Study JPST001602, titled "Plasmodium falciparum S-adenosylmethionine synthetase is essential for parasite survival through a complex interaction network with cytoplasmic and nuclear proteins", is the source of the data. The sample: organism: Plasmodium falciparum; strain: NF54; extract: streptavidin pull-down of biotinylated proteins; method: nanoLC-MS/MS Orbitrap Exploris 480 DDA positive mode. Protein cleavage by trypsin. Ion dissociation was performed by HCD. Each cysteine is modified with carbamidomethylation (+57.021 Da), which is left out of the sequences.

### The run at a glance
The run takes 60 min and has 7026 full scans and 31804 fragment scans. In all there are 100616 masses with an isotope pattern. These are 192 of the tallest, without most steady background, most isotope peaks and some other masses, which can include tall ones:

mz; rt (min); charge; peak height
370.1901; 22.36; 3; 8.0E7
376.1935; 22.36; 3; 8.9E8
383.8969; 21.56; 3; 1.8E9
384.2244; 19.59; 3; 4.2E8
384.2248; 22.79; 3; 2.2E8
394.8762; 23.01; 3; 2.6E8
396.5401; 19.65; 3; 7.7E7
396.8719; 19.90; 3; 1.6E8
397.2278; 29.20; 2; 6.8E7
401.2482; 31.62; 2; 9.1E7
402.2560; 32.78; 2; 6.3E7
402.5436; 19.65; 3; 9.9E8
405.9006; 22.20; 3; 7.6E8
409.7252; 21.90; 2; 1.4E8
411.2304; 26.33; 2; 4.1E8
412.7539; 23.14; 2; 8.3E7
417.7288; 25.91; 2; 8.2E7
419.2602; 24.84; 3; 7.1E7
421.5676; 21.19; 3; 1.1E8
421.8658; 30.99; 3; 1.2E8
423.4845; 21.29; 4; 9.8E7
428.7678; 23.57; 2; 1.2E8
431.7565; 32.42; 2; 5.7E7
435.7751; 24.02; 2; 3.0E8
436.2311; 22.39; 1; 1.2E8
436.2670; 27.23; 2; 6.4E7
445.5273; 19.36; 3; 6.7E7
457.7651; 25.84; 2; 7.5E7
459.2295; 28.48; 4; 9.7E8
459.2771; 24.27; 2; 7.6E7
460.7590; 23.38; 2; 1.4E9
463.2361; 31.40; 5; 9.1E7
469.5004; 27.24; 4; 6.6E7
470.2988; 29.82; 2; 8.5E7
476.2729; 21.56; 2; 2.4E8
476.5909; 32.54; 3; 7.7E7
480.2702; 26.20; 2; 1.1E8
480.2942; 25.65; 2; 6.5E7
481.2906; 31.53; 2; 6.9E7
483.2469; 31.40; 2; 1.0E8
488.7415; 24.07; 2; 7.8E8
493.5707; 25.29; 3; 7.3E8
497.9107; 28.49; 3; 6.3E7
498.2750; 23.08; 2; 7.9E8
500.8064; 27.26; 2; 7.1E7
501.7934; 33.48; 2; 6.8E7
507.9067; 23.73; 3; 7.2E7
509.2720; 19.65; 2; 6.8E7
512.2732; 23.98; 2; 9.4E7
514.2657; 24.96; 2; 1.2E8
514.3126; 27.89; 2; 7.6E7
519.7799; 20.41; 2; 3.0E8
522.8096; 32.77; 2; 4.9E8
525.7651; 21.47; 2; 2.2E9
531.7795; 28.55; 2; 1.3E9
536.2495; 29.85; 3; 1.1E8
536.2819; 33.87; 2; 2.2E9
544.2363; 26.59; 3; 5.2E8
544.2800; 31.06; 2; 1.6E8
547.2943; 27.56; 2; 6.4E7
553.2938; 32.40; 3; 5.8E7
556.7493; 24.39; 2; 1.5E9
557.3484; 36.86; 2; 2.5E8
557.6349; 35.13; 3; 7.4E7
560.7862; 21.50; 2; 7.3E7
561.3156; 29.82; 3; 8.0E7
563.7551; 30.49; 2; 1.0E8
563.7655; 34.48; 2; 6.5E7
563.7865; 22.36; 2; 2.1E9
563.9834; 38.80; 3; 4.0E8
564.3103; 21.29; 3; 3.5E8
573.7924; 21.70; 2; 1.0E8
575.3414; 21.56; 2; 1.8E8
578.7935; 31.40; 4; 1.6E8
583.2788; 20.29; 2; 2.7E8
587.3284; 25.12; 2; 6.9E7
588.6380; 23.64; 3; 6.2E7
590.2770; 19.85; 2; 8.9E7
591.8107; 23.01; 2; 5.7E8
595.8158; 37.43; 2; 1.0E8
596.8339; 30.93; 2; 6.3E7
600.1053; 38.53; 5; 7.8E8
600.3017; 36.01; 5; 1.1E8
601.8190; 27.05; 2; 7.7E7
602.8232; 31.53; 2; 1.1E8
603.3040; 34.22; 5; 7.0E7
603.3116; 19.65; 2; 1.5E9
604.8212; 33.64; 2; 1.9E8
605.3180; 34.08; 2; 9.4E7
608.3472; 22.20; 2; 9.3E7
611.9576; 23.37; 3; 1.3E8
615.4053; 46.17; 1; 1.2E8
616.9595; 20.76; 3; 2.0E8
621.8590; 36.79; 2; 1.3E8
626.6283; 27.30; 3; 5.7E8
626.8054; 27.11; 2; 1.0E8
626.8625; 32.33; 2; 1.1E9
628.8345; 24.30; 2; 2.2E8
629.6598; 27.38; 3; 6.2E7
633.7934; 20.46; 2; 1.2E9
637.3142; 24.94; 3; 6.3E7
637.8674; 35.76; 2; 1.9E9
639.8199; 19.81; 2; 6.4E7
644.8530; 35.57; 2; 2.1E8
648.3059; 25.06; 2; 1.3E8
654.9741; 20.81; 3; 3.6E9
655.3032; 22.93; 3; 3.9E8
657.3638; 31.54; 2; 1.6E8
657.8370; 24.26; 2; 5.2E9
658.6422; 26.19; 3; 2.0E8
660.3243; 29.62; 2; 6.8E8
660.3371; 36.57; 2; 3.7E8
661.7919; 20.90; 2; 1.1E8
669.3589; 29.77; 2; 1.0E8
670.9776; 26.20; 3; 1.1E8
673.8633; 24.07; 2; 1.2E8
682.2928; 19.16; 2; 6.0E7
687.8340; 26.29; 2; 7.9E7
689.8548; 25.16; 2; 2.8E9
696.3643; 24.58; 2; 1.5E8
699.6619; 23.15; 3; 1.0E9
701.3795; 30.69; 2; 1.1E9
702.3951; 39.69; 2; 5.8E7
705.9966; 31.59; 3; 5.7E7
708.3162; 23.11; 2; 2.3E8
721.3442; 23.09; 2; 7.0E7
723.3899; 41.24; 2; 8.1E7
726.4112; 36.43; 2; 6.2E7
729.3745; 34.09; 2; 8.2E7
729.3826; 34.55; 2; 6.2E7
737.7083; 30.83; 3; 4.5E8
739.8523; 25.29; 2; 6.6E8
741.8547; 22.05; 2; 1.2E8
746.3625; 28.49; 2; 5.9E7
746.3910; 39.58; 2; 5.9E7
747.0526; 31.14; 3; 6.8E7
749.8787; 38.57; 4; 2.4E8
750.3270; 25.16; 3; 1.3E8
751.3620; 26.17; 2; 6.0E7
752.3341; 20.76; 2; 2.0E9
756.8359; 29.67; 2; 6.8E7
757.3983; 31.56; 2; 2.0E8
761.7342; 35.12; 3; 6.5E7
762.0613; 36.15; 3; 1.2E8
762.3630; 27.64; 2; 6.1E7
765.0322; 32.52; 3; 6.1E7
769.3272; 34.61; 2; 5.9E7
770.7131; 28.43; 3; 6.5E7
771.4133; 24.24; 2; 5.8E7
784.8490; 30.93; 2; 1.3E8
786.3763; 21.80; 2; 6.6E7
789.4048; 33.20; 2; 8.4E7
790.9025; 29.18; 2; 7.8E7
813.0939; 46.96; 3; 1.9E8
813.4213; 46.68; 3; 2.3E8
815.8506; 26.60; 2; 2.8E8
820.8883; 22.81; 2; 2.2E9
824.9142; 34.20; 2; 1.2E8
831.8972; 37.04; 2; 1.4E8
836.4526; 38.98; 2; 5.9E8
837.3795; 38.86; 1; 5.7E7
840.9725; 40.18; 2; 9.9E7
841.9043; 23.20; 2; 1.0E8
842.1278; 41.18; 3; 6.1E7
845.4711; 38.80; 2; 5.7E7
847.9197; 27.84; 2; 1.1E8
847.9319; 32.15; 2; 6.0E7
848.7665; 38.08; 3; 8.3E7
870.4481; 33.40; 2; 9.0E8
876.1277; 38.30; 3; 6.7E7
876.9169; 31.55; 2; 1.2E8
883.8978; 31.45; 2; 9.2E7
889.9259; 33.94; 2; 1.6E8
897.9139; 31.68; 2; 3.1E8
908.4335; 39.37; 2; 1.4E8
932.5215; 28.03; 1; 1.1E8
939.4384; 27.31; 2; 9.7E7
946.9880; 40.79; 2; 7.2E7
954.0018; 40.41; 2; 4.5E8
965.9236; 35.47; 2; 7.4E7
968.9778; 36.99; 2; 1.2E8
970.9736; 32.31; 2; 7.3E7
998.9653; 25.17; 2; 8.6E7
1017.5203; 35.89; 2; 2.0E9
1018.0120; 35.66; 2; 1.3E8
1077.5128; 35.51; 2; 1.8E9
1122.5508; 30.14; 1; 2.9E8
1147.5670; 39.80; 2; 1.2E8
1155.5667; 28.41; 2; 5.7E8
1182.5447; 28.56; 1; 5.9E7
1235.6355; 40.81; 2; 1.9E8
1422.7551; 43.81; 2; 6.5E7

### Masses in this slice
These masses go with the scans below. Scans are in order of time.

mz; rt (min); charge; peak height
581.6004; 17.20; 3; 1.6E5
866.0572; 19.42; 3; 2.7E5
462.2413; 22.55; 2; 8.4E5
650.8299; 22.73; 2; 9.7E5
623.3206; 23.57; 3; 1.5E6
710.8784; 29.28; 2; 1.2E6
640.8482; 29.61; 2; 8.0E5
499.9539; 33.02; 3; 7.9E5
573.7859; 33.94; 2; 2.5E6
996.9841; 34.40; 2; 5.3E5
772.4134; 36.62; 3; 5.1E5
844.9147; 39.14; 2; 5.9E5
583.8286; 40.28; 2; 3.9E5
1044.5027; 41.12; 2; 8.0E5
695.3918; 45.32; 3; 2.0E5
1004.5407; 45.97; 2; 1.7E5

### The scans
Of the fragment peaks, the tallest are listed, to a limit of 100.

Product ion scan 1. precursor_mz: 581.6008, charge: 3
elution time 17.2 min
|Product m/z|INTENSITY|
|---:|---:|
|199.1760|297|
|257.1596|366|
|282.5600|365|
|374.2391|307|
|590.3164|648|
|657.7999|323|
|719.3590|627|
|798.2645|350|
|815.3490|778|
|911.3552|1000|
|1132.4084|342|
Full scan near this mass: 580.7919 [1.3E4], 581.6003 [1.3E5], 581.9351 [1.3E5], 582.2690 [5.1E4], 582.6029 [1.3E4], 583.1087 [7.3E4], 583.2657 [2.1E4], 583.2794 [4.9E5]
Best hit: ISNNHDDDIETDVQK 90%
Identified fragments:
911.3552 → b8
815.3490 → y14++
590.3164 → y5
719.3590 → y6
257.1596 → y2-H2O
657.7999 → y11++
374.2391 → y3

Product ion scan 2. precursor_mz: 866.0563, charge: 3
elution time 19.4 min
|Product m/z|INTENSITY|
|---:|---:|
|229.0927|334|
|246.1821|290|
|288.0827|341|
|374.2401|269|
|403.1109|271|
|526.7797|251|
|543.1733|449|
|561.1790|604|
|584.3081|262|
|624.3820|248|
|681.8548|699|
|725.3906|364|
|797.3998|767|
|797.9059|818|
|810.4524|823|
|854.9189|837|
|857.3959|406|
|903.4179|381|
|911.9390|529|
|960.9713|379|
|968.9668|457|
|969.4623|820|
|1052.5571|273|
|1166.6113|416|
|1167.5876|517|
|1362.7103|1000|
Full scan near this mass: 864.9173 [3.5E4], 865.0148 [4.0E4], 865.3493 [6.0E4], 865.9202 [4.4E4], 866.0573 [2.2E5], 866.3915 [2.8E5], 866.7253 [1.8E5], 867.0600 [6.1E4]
Best hit: GDDDSAVNNN(+0.98)GSSPVNNQGEHIQVK 95%
Identified fragments:
1362.7103 → y12
854.9189 → y16++
810.4524 → y7
969.4623 → y18++ iso1
797.9059 → y15++ iso1
797.3998 → y15++
681.8548 → y12++
561.1790 → b6
911.9390 → y17++
968.9668 → y18++
543.1733 → b6-H2O
1166.6113 → y10
903.4179 → y17-NH3++
288.0827 → b3
229.0927 → int(NN)
246.1821 → y2
1052.5571 → y9
403.1109 → b4
374.2401 → y3
526.7797 → y9++
624.3820 → y5

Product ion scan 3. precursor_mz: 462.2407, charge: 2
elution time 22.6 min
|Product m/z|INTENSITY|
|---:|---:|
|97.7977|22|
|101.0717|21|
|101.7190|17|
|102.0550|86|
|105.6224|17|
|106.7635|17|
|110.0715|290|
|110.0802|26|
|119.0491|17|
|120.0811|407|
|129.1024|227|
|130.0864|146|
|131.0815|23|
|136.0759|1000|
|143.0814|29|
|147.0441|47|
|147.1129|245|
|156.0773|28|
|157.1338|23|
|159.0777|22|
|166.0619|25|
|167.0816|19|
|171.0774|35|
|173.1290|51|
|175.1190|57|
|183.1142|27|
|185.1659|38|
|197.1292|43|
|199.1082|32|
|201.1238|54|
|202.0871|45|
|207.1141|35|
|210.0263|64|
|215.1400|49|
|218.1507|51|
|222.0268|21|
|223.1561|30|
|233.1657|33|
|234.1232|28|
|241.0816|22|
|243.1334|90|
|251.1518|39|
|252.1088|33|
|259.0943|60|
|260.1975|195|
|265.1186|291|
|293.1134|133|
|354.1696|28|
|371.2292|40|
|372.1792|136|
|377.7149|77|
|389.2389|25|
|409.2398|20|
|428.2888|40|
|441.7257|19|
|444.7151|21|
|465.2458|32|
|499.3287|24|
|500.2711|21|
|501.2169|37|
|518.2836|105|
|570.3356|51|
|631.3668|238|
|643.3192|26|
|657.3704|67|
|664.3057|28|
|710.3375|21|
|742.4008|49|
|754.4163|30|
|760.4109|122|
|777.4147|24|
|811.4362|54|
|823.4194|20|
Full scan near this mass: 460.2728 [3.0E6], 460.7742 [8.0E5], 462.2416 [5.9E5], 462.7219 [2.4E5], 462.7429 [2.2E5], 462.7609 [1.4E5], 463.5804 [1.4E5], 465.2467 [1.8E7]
Best hit: YEIEEIK 98%
Identified fragments:
136.0759 → Imm-Y
265.1186 → a2
147.1129 → y1
631.3668 → y5
129.1024 → y1-H2O
260.1975 → y2
130.0864 → y1-NH3
372.1792 → int(EIE)
293.1134 → b2
760.4109 → y6
518.2836 → y4
243.1334 → int(EI)
102.0550 → Imm-E
259.0943 → int(EE)
215.1400 → int(EI-CO)
742.4008 → y6-H2O
371.2292 → y3-H2O
501.2169 → int(EIEE)
389.2389 → y3
241.0816 → int(EE-H2O)
500.2711 → y4-H2O

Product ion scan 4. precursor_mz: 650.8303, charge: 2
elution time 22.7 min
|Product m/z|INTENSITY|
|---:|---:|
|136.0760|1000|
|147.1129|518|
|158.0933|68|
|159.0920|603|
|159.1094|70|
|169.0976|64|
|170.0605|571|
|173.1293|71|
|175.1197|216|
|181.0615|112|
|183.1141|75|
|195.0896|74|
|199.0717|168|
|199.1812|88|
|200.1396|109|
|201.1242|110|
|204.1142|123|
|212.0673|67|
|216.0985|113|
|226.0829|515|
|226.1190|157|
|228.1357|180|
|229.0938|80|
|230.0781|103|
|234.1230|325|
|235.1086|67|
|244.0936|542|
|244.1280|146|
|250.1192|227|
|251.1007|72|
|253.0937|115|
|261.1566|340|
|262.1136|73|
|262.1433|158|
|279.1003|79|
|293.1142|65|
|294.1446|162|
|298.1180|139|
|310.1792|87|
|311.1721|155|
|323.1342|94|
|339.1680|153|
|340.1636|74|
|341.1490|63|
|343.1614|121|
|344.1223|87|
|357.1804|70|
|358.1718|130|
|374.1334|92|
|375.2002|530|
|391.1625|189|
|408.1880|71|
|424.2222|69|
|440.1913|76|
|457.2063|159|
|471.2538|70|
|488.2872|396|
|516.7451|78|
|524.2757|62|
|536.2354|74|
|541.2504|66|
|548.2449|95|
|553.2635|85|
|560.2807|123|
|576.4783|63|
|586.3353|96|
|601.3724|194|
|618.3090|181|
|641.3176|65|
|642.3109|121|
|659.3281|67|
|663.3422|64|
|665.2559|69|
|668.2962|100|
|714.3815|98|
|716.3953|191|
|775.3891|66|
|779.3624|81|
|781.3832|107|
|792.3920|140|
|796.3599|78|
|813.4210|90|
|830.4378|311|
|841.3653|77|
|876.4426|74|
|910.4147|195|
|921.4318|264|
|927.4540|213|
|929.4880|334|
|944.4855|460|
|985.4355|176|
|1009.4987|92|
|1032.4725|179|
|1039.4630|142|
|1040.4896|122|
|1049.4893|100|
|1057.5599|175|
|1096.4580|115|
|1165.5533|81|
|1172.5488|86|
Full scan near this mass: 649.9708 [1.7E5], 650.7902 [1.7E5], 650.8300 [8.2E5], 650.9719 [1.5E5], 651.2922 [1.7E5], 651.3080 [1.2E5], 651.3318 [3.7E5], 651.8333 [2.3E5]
Best hit: ENLNNDLLNNK 98%
Identified fragments:
244.0936 → b2
375.2002 → y3
147.1129 → y1
226.0829 → b2-H2O
944.4855 → y8
488.2872 → y4
261.1566 → y2
830.4378 → y7
927.4540 → y8-NH3
601.3724 → y5
716.3953 → y6
1057.5599 → y9
457.2063 → int(LNND)
339.1680 → b3-H2O
244.1280 → y2-NH3
358.1718 → y3-NH3
1040.4896 → b9
642.3109 → precursor-NH3++
343.1614 → int(NDL)
216.0985 → a2
813.4210 → y7-NH3
344.1223 → int(NND)
796.3599 → b7-NH3
357.1804 → b3
471.2538 → y4-NH3

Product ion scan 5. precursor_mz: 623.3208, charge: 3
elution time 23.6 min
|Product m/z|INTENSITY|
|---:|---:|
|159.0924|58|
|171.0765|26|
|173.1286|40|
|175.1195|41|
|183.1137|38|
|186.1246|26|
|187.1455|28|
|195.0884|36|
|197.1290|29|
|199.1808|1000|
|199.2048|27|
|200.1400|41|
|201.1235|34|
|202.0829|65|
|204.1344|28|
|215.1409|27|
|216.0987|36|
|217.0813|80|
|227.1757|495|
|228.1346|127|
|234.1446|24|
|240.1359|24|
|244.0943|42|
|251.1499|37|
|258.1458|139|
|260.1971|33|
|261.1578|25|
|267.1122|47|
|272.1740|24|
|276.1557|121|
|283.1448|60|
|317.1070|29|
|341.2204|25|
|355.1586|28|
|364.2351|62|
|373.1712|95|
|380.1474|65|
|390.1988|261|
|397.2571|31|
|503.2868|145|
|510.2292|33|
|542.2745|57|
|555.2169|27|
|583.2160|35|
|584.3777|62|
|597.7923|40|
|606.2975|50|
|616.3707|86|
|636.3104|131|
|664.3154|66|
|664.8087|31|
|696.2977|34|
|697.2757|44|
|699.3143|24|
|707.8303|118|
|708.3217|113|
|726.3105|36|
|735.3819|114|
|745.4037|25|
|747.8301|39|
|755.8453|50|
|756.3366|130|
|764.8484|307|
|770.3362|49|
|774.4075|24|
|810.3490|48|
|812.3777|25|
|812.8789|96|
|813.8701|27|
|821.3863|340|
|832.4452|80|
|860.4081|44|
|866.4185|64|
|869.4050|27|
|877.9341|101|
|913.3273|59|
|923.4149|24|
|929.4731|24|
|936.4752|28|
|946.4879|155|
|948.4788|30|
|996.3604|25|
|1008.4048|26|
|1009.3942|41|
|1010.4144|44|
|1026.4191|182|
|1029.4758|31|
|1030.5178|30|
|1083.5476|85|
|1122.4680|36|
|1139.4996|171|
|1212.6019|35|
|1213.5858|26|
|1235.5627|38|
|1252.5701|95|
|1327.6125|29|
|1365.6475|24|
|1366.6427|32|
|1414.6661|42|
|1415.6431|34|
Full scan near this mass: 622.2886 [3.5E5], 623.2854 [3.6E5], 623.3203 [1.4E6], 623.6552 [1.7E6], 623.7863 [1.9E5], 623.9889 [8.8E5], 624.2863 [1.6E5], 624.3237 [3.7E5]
Best hit: ILINSDEHNSEIINEK 99%
Identified fragments:
199.1808 → a2
227.1757 → b2
821.3863 → y14++
764.8484 → y13++
390.1988 → y3
946.4879 → y8
503.2868 → y4
258.1458 → y2-H2O
756.3366 → y13-NH3++
228.1346 → int(IN)
276.1557 → y2
707.8303 → y12++
877.9341 → y15++
812.8789 → y14-NH3++
1252.5701 → b11
373.1712 → y3-NH3
616.3707 → y5
1083.5476 → y9
217.0813 → int(SE)
832.4452 → y7
664.3154 → y11++
202.0829 → int(NS)
542.2745 → y9++
755.8453 → y13-H2O++
1414.6661 → y12
244.0943 → int(NE)
200.1400 → int(IN-CO)
597.7923 → y10-H2O++
1235.5627 → b11-NH3
216.0987 → int(NE-CO)
1212.6019 → y10
1366.6427 → b12 iso1
317.1070 → int(NSD)
1327.6125 → y11
869.4050 → y15-NH3++
745.4037 → y6
812.3777 → y14-H2O++
341.2204 → int(LIN)
929.4731 → y8-NH3
1365.6475 → b12
699.3143 → y12-NH3++

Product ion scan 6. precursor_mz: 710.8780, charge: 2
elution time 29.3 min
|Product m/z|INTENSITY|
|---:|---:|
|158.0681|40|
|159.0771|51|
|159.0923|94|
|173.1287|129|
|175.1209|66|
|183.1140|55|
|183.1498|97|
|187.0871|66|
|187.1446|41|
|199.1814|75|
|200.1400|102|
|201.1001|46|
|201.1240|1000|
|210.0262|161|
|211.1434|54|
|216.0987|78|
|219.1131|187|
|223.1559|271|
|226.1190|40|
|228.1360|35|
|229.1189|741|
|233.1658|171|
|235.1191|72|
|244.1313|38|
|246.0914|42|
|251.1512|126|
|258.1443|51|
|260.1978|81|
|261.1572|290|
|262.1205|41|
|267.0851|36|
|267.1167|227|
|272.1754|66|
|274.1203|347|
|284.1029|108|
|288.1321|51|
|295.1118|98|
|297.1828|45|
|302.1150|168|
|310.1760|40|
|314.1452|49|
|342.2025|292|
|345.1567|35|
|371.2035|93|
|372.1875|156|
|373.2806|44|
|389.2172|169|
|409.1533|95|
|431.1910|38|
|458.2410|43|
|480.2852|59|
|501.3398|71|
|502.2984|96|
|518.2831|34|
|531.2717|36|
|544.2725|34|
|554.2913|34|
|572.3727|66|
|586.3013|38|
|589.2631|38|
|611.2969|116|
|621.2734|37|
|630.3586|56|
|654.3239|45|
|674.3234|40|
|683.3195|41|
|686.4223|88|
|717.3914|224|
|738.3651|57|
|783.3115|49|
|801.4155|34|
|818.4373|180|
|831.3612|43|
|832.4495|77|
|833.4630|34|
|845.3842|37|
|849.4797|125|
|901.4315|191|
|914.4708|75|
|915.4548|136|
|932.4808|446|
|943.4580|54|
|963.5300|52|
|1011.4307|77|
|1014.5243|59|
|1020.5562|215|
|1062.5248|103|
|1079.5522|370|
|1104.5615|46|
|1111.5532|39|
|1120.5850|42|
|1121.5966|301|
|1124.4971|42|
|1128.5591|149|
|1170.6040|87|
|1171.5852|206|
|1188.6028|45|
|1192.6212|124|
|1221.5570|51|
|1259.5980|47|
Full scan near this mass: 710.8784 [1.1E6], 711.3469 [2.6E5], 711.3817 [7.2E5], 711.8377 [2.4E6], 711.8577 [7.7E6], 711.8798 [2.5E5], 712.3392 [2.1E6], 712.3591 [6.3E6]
Best hit: DILFNTSQIQNK 99%
Identified fragments:
201.1240 → a2
229.1189 → b2
932.4808 → y8
1079.5522 → y9
342.2025 → b3
261.1572 → y2
717.3914 → y6
818.4373 → y7
389.2172 → y3
372.1875 → y3-NH3
915.4548 → y8-NH3
1192.6212 → y10
1062.5248 → y9-NH3
502.2984 → y4
371.2035 → y3-H2O
216.0987 → int(NT)
914.4708 → y8-H2O
1014.5243 → b9-H2O
630.3586 → y5
262.1205 → int(FN)
244.1313 → y2-NH3
431.1910 → int(NTSQ)
531.2717 → y9-H2O++
801.4155 → y7-NH3
Further peaks fit a co-eluting peptide: YMNIYEEGLYK/2 at m/z 711.84, with b2 295.1118, y2 310.1760, b3 409.1533, y4 480.2852, y6 738.3651, y7 901.4315, y9 1128.5591, y10 1259.5980

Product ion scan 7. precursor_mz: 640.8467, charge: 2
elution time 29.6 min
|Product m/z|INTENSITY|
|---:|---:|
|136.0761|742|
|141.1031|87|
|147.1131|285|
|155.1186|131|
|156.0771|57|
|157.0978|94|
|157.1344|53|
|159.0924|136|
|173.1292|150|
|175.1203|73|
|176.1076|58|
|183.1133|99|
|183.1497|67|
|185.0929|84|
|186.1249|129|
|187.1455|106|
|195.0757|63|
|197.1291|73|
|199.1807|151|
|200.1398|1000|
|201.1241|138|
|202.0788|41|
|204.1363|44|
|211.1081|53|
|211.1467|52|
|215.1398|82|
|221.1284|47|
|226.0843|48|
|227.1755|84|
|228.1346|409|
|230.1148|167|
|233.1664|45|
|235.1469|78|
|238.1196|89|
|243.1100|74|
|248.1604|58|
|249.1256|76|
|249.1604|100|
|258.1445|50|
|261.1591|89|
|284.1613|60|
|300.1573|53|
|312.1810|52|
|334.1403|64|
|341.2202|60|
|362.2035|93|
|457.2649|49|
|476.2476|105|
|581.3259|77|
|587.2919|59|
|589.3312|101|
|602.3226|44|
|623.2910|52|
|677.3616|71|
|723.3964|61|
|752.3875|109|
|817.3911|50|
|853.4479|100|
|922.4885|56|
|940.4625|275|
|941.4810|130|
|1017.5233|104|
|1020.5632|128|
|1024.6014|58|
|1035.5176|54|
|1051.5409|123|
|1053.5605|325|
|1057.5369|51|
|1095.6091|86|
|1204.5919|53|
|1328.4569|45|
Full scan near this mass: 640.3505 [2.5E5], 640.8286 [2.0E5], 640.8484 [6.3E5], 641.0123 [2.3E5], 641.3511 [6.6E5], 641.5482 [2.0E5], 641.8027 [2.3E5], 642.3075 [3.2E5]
Best hit: NIISTYLNSQK 99%
Identified fragments:
200.1398 → a2
136.0761 → Imm-Y
228.1346 → b2
1053.5605 → y9
147.1131 → y1
199.1807 → int(II-CO)
173.1292 → int(IS-CO)
201.1241 → int(IS)
752.3875 → y6
476.2476 → y4
589.3312 → y5
853.4479 → y7
183.1133 → int(IS-H2O)
362.2035 → y3
227.1755 → int(II)
341.2202 → b3
211.1081 → b2-NH3
258.1445 → y2-NH3

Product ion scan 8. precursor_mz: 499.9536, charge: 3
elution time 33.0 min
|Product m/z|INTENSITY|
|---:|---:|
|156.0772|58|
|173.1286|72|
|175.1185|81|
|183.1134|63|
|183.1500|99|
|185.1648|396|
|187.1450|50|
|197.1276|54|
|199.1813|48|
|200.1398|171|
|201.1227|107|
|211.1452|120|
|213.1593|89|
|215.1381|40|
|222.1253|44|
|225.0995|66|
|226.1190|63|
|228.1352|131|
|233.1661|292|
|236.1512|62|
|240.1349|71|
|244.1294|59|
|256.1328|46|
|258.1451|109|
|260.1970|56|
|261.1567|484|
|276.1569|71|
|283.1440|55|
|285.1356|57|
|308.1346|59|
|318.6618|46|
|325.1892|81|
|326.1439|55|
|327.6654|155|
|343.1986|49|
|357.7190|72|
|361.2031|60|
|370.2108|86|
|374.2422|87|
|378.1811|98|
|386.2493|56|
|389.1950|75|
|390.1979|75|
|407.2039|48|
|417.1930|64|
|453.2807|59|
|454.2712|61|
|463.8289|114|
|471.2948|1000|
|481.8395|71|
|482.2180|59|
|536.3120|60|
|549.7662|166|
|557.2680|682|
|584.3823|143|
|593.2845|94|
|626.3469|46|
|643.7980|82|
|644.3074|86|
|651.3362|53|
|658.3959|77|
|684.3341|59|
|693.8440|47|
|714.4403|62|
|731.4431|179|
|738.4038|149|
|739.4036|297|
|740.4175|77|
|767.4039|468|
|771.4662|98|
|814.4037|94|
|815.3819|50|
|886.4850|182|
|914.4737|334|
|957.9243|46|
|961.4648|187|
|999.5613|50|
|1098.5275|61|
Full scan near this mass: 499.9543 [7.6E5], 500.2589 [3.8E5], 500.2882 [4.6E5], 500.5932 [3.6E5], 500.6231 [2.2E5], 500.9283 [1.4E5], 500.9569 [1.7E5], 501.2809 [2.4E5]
Best hit: LRDDGPLFIPLNK 99%
Identified fragments:
471.2948 → y4
557.2680 → b5
261.1567 → y2
767.4039 → b7
914.4737 → b8
886.4850 → a8
731.4431 → y6
200.1398 → int(LN-CO)
327.6654 → b6++
584.3823 → y5
228.1352 → int(LN)
211.1452 → int(PL)
183.1500 → int(PL-CO)
374.2422 → y3
325.1892 → int(PLN)
357.7190 → y6-NH3++
236.1512 → y4++
454.2712 → y4-NH3
453.2807 → y4-H2O
244.1294 → y2-NH3
318.6618 → b6-H2O++
Further peaks fit a co-eluting peptide: LVTSHFYDFLEK/3 at m/z 500.26, with b2 213.1593, y2 276.1569, y4 536.3120, y5 651.3362, y6 814.4037, y7 961.4648, y8 1098.5275

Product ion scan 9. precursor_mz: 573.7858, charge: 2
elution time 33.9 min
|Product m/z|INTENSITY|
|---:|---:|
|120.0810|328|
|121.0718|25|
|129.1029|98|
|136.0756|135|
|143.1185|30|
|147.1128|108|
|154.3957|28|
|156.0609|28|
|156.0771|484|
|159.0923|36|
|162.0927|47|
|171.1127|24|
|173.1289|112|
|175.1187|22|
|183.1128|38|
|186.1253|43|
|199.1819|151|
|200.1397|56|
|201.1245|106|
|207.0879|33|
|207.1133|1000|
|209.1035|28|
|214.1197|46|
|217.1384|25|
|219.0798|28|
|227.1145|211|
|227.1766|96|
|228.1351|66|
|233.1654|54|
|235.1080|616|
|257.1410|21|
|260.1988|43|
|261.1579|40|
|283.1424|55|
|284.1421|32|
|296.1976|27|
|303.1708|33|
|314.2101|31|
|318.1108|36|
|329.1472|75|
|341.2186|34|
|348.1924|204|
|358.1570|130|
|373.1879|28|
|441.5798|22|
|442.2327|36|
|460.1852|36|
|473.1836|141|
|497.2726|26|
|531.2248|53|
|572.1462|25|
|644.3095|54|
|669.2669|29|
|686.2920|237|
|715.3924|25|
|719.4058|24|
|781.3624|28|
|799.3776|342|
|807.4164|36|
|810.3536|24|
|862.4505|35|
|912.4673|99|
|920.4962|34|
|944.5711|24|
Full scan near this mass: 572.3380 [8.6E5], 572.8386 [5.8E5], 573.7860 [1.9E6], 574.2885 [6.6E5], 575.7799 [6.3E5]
Best hit: SFILNVDMAH 99%
Identified fragments:
207.1133 → a2
235.1080 → b2
156.0771 → y1
799.3776 → y7
120.0810 → Imm-F
686.2920 → y6
227.1145 → y2
348.1924 → b3
199.1819 → int(IL-CO)
473.1836 → y4
358.1570 → y3
912.4673 → y8
227.1766 → int(IL)
329.1472 → int(NVD)
228.1351 → int(LN)
200.1397 → int(LN-CO)
233.1654 → int(FI-CO)
214.1197 → int(NV)
186.1253 → int(NV-CO)
261.1579 → int(FI)
460.1852 → int(NVDM)
318.1108 → int(DMA)
442.2327 → int(LNVD)
341.2186 → int(ILN)
669.2669 → y6-NH3
209.1035 → y2-H2O
781.3624 → y7-H2O

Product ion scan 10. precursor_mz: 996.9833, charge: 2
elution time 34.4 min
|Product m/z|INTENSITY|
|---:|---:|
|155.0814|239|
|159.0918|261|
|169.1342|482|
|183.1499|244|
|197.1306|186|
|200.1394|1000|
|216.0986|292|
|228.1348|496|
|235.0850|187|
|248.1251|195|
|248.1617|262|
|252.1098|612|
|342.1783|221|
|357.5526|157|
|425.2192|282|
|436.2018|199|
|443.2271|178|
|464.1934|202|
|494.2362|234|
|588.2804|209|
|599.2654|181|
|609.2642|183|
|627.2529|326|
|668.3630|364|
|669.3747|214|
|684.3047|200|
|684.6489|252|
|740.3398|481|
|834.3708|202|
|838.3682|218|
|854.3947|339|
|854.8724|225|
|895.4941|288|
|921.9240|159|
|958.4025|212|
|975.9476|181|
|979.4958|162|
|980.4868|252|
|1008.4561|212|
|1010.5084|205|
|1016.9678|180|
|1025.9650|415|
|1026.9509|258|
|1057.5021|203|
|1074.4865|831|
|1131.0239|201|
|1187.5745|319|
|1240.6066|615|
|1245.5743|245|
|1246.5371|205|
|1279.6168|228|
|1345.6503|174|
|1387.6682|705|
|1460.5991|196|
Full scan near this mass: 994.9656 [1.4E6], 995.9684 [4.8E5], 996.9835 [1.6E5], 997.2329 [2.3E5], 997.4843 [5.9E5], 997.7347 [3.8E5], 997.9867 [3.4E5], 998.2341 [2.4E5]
Best hit: NINTYFTEDNIGSYITK 99%
Identified fragments:
200.1394 → a2
1387.6682 → y12
1240.6066 → y11
228.1348 → b2
668.3630 → y6
854.3947 → b7
895.4941 → y8
425.2192 → b4-H2O
248.1617 → y2
342.1783 → b3
588.2804 → b5-H2O
1010.5084 → y9
443.2271 → b4

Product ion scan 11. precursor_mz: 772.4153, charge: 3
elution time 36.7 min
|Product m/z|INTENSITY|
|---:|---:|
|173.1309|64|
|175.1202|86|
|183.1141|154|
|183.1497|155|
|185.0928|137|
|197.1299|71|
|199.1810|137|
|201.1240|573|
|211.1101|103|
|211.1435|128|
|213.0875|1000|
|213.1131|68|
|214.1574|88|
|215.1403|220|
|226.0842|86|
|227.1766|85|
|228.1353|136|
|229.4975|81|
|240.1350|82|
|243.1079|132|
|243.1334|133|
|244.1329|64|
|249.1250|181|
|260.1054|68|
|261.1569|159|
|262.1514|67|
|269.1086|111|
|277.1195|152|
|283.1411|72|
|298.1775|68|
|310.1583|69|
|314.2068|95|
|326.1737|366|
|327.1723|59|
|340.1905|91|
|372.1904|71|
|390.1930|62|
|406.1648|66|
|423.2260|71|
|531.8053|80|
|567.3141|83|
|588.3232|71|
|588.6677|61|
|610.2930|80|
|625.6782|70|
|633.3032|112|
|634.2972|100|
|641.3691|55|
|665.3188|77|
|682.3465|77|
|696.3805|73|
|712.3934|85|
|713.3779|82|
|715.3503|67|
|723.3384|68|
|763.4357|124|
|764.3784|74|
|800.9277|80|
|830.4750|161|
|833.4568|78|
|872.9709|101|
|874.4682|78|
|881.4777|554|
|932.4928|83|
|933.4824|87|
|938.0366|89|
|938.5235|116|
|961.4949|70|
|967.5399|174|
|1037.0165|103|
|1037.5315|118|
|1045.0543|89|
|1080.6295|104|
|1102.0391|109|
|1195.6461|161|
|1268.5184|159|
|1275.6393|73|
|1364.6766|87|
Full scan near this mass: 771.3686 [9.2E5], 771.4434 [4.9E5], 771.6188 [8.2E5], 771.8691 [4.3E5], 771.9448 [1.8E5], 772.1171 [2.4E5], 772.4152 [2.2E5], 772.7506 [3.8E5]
Best hit: EVPDLPLENLDIHTQVLQNK 90%
Identified fragments:
201.1240 → a2
881.4777 → y15++
326.1737 → b3
967.5399 → y8
830.4750 → y7
1195.6461 → y10
261.1569 → y2
1080.6295 → y9
211.1101 → b2-H2O
872.9709 → y15-NH3++
340.1905 → int(PLE)
938.0366 → y16++
712.3934 → y6-NH3
567.3141 → int(PLENL)
531.8053 → y9-H2O++
682.3465 → int(PLENLD)
696.3805 → y18+++
372.1904 → y3-NH3
423.2260 → int(PDLP)
298.1775 → a3
244.1329 → y2-NH3

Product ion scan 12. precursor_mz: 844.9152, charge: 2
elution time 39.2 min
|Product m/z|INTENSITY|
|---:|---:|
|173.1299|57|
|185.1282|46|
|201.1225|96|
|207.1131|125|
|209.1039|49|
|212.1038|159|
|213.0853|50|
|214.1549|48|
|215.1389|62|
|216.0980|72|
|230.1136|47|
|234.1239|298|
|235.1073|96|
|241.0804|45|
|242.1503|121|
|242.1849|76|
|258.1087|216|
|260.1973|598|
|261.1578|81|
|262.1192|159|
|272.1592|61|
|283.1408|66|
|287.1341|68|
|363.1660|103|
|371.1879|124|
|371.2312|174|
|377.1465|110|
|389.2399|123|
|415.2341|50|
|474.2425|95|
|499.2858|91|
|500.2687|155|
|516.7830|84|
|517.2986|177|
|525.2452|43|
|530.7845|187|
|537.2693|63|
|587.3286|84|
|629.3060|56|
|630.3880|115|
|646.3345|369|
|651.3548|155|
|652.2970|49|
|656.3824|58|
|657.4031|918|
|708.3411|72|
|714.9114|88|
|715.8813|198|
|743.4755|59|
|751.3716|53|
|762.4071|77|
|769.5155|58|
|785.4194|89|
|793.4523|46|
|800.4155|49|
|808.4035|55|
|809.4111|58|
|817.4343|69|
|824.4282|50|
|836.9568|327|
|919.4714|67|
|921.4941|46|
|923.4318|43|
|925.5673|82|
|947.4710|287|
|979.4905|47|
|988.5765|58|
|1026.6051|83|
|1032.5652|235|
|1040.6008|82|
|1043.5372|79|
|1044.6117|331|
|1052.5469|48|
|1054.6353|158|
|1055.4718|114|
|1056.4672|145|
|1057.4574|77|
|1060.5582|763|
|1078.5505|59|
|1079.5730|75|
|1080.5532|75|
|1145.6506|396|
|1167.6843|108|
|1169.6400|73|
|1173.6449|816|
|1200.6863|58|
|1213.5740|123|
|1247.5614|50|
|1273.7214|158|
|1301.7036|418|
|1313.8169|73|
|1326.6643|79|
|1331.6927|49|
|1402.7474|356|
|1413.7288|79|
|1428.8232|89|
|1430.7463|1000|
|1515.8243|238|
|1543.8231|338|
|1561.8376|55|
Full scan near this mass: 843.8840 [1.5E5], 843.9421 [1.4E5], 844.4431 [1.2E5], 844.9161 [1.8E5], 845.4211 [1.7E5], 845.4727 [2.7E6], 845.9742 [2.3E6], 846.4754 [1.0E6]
Best hit: unknown
A peptide near this m/z would explain some peaks: NFDLRPGFIIQELK/2 at m/z 845.47, with y2 260.1973, b2 262.1192, b3 377.1465, y3 389.2399, y4 517.2986, b5 646.3345, b8 947.4710, y9 1044.6117, b9 1060.5582, b10 1173.6449, b11 1301.7036, y12 1428.8232, b12 1430.7463, b13 1543.8231

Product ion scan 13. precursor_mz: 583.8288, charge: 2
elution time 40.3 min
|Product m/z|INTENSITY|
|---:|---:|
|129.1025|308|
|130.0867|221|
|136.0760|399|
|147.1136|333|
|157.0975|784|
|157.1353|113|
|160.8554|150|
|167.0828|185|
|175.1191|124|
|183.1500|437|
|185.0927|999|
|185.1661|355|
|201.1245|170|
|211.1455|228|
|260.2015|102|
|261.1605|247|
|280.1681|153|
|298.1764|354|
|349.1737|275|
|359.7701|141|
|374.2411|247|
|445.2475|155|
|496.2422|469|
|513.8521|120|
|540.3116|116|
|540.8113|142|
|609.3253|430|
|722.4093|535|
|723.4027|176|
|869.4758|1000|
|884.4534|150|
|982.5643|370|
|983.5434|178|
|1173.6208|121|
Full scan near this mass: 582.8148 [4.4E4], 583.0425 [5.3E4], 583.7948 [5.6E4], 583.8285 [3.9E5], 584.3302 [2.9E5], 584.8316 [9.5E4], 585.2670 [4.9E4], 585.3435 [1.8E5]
Best hit: SPLFIFMRR 99%
Identified fragments:
869.4758 → y6
185.0927 → b2
157.0975 → a2
722.4093 → y5
183.1500 → int(PL-CO)
609.3253 → y4
982.5643 → y7
298.1764 → b3
374.2411 → int(LFI)
261.1605 → int(LF)
211.1455 → int(PL)
167.0828 → b2-H2O
445.2475 → b4
280.1681 → b3-H2O
540.8113 → y8++ iso1
175.1191 → y1
540.3116 → y8++

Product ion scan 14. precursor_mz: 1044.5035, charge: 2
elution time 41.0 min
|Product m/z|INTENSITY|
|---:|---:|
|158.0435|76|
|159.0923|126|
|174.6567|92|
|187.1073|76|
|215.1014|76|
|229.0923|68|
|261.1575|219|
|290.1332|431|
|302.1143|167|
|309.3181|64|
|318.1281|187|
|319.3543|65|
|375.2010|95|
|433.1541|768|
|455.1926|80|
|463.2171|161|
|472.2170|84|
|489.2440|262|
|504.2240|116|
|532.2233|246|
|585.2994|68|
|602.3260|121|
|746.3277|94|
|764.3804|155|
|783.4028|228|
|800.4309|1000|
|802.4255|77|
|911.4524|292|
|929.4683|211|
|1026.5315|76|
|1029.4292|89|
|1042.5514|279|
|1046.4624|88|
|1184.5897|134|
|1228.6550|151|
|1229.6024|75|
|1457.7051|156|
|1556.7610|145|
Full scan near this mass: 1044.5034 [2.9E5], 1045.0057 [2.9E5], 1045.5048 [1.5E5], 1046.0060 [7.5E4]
Best hit: MWDVVDNWLEPTINNNK 99%
Identified fragments:
800.4309 → y7
433.1541 → b3
290.1332 → a2
911.4524 → y8-H2O
1042.5514 → y9
489.2440 → y4
532.2233 → b4
783.4028 → y7-NH3
261.1575 → y2
929.4683 → y8
318.1281 → b2
302.1143 → int(WD)
1457.7051 → y12
1228.6550 → y10
1556.7610 → y13
159.0923 → Imm-W
602.3260 → y5
375.2010 → y3
746.3277 → b6
1029.4292 → b8-NH3
472.2170 → y4-NH3
215.1014 → int(DV)
187.1073 → int(DV-CO)
585.2994 → y5-NH3
229.0923 → int(NN)

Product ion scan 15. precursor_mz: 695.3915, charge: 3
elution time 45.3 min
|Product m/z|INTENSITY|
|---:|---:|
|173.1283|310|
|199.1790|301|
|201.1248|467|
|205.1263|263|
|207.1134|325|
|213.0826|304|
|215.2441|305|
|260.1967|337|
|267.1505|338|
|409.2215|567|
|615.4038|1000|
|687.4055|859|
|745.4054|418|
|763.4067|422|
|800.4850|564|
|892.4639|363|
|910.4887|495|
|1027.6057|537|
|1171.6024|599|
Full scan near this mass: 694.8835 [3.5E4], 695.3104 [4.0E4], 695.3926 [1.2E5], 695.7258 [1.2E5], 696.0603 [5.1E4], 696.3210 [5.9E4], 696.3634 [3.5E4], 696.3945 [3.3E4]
Best hit: SHIAPVASFFGGLLAQEVIK 90%
Identified fragments:
687.4055 → y6
1171.6024 → b12
409.2215 → b4
800.4850 → y7
1027.6057 → y10
910.4887 → b9
763.4067 → b8
745.4054 → b8-H2O
892.4639 → b9-H2O
260.1967 → y2

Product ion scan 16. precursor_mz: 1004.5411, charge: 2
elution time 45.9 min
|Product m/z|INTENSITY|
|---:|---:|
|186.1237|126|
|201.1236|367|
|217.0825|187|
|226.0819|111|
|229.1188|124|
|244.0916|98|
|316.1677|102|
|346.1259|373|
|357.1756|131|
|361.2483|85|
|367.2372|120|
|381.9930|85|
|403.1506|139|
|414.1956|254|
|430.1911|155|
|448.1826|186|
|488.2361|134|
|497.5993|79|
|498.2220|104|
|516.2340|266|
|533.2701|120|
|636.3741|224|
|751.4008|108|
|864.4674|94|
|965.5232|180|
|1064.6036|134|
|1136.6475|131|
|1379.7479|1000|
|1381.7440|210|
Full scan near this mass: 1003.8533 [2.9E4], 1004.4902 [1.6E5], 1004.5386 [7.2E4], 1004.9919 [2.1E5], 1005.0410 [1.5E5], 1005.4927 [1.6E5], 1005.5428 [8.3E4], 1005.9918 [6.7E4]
Best hit: TDEIGIPFAVTIDFQTLK 99%
Identified fragments:
1379.7479 → y12
346.1259 → b3
201.1236 → int(VT)
516.2340 → b5
636.3741 → y5
217.0825 → b2
965.5232 → y8
488.2361 → a5
1064.6036 → y9
229.1188 → int(ID)
751.4008 → y6
498.2220 → b5-H2O
316.1677 → int(PFA)
361.2483 → y3

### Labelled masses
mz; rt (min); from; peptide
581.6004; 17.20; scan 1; ISNNHDDDIETDVQK
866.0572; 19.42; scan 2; GDDDSAVNNN(+0.98)GSSPVNNQGEHIQVK
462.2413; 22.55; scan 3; YEIEEIK
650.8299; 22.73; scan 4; ENLNNDLLNNK
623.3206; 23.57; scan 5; ILINSDEHNSEIINEK
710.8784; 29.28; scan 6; DILFNTSQIQNK
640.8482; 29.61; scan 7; NIISTYLNSQK
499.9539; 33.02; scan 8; LRDDGPLFIPLNK
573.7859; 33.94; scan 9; SFILNVDMAH
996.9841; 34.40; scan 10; NINTYFTEDNIGSYITK
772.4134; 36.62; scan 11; EVPDLPLENLDIHTQVLQNK
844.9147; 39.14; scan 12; unassigned
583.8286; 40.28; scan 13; SPLFIFMRR
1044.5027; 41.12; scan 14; MWDVVDNWLEPTINNNK
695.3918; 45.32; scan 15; SHIAPVASFFGGLLAQEVIK
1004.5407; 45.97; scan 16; TDEIGIPFAVTIDFQTLK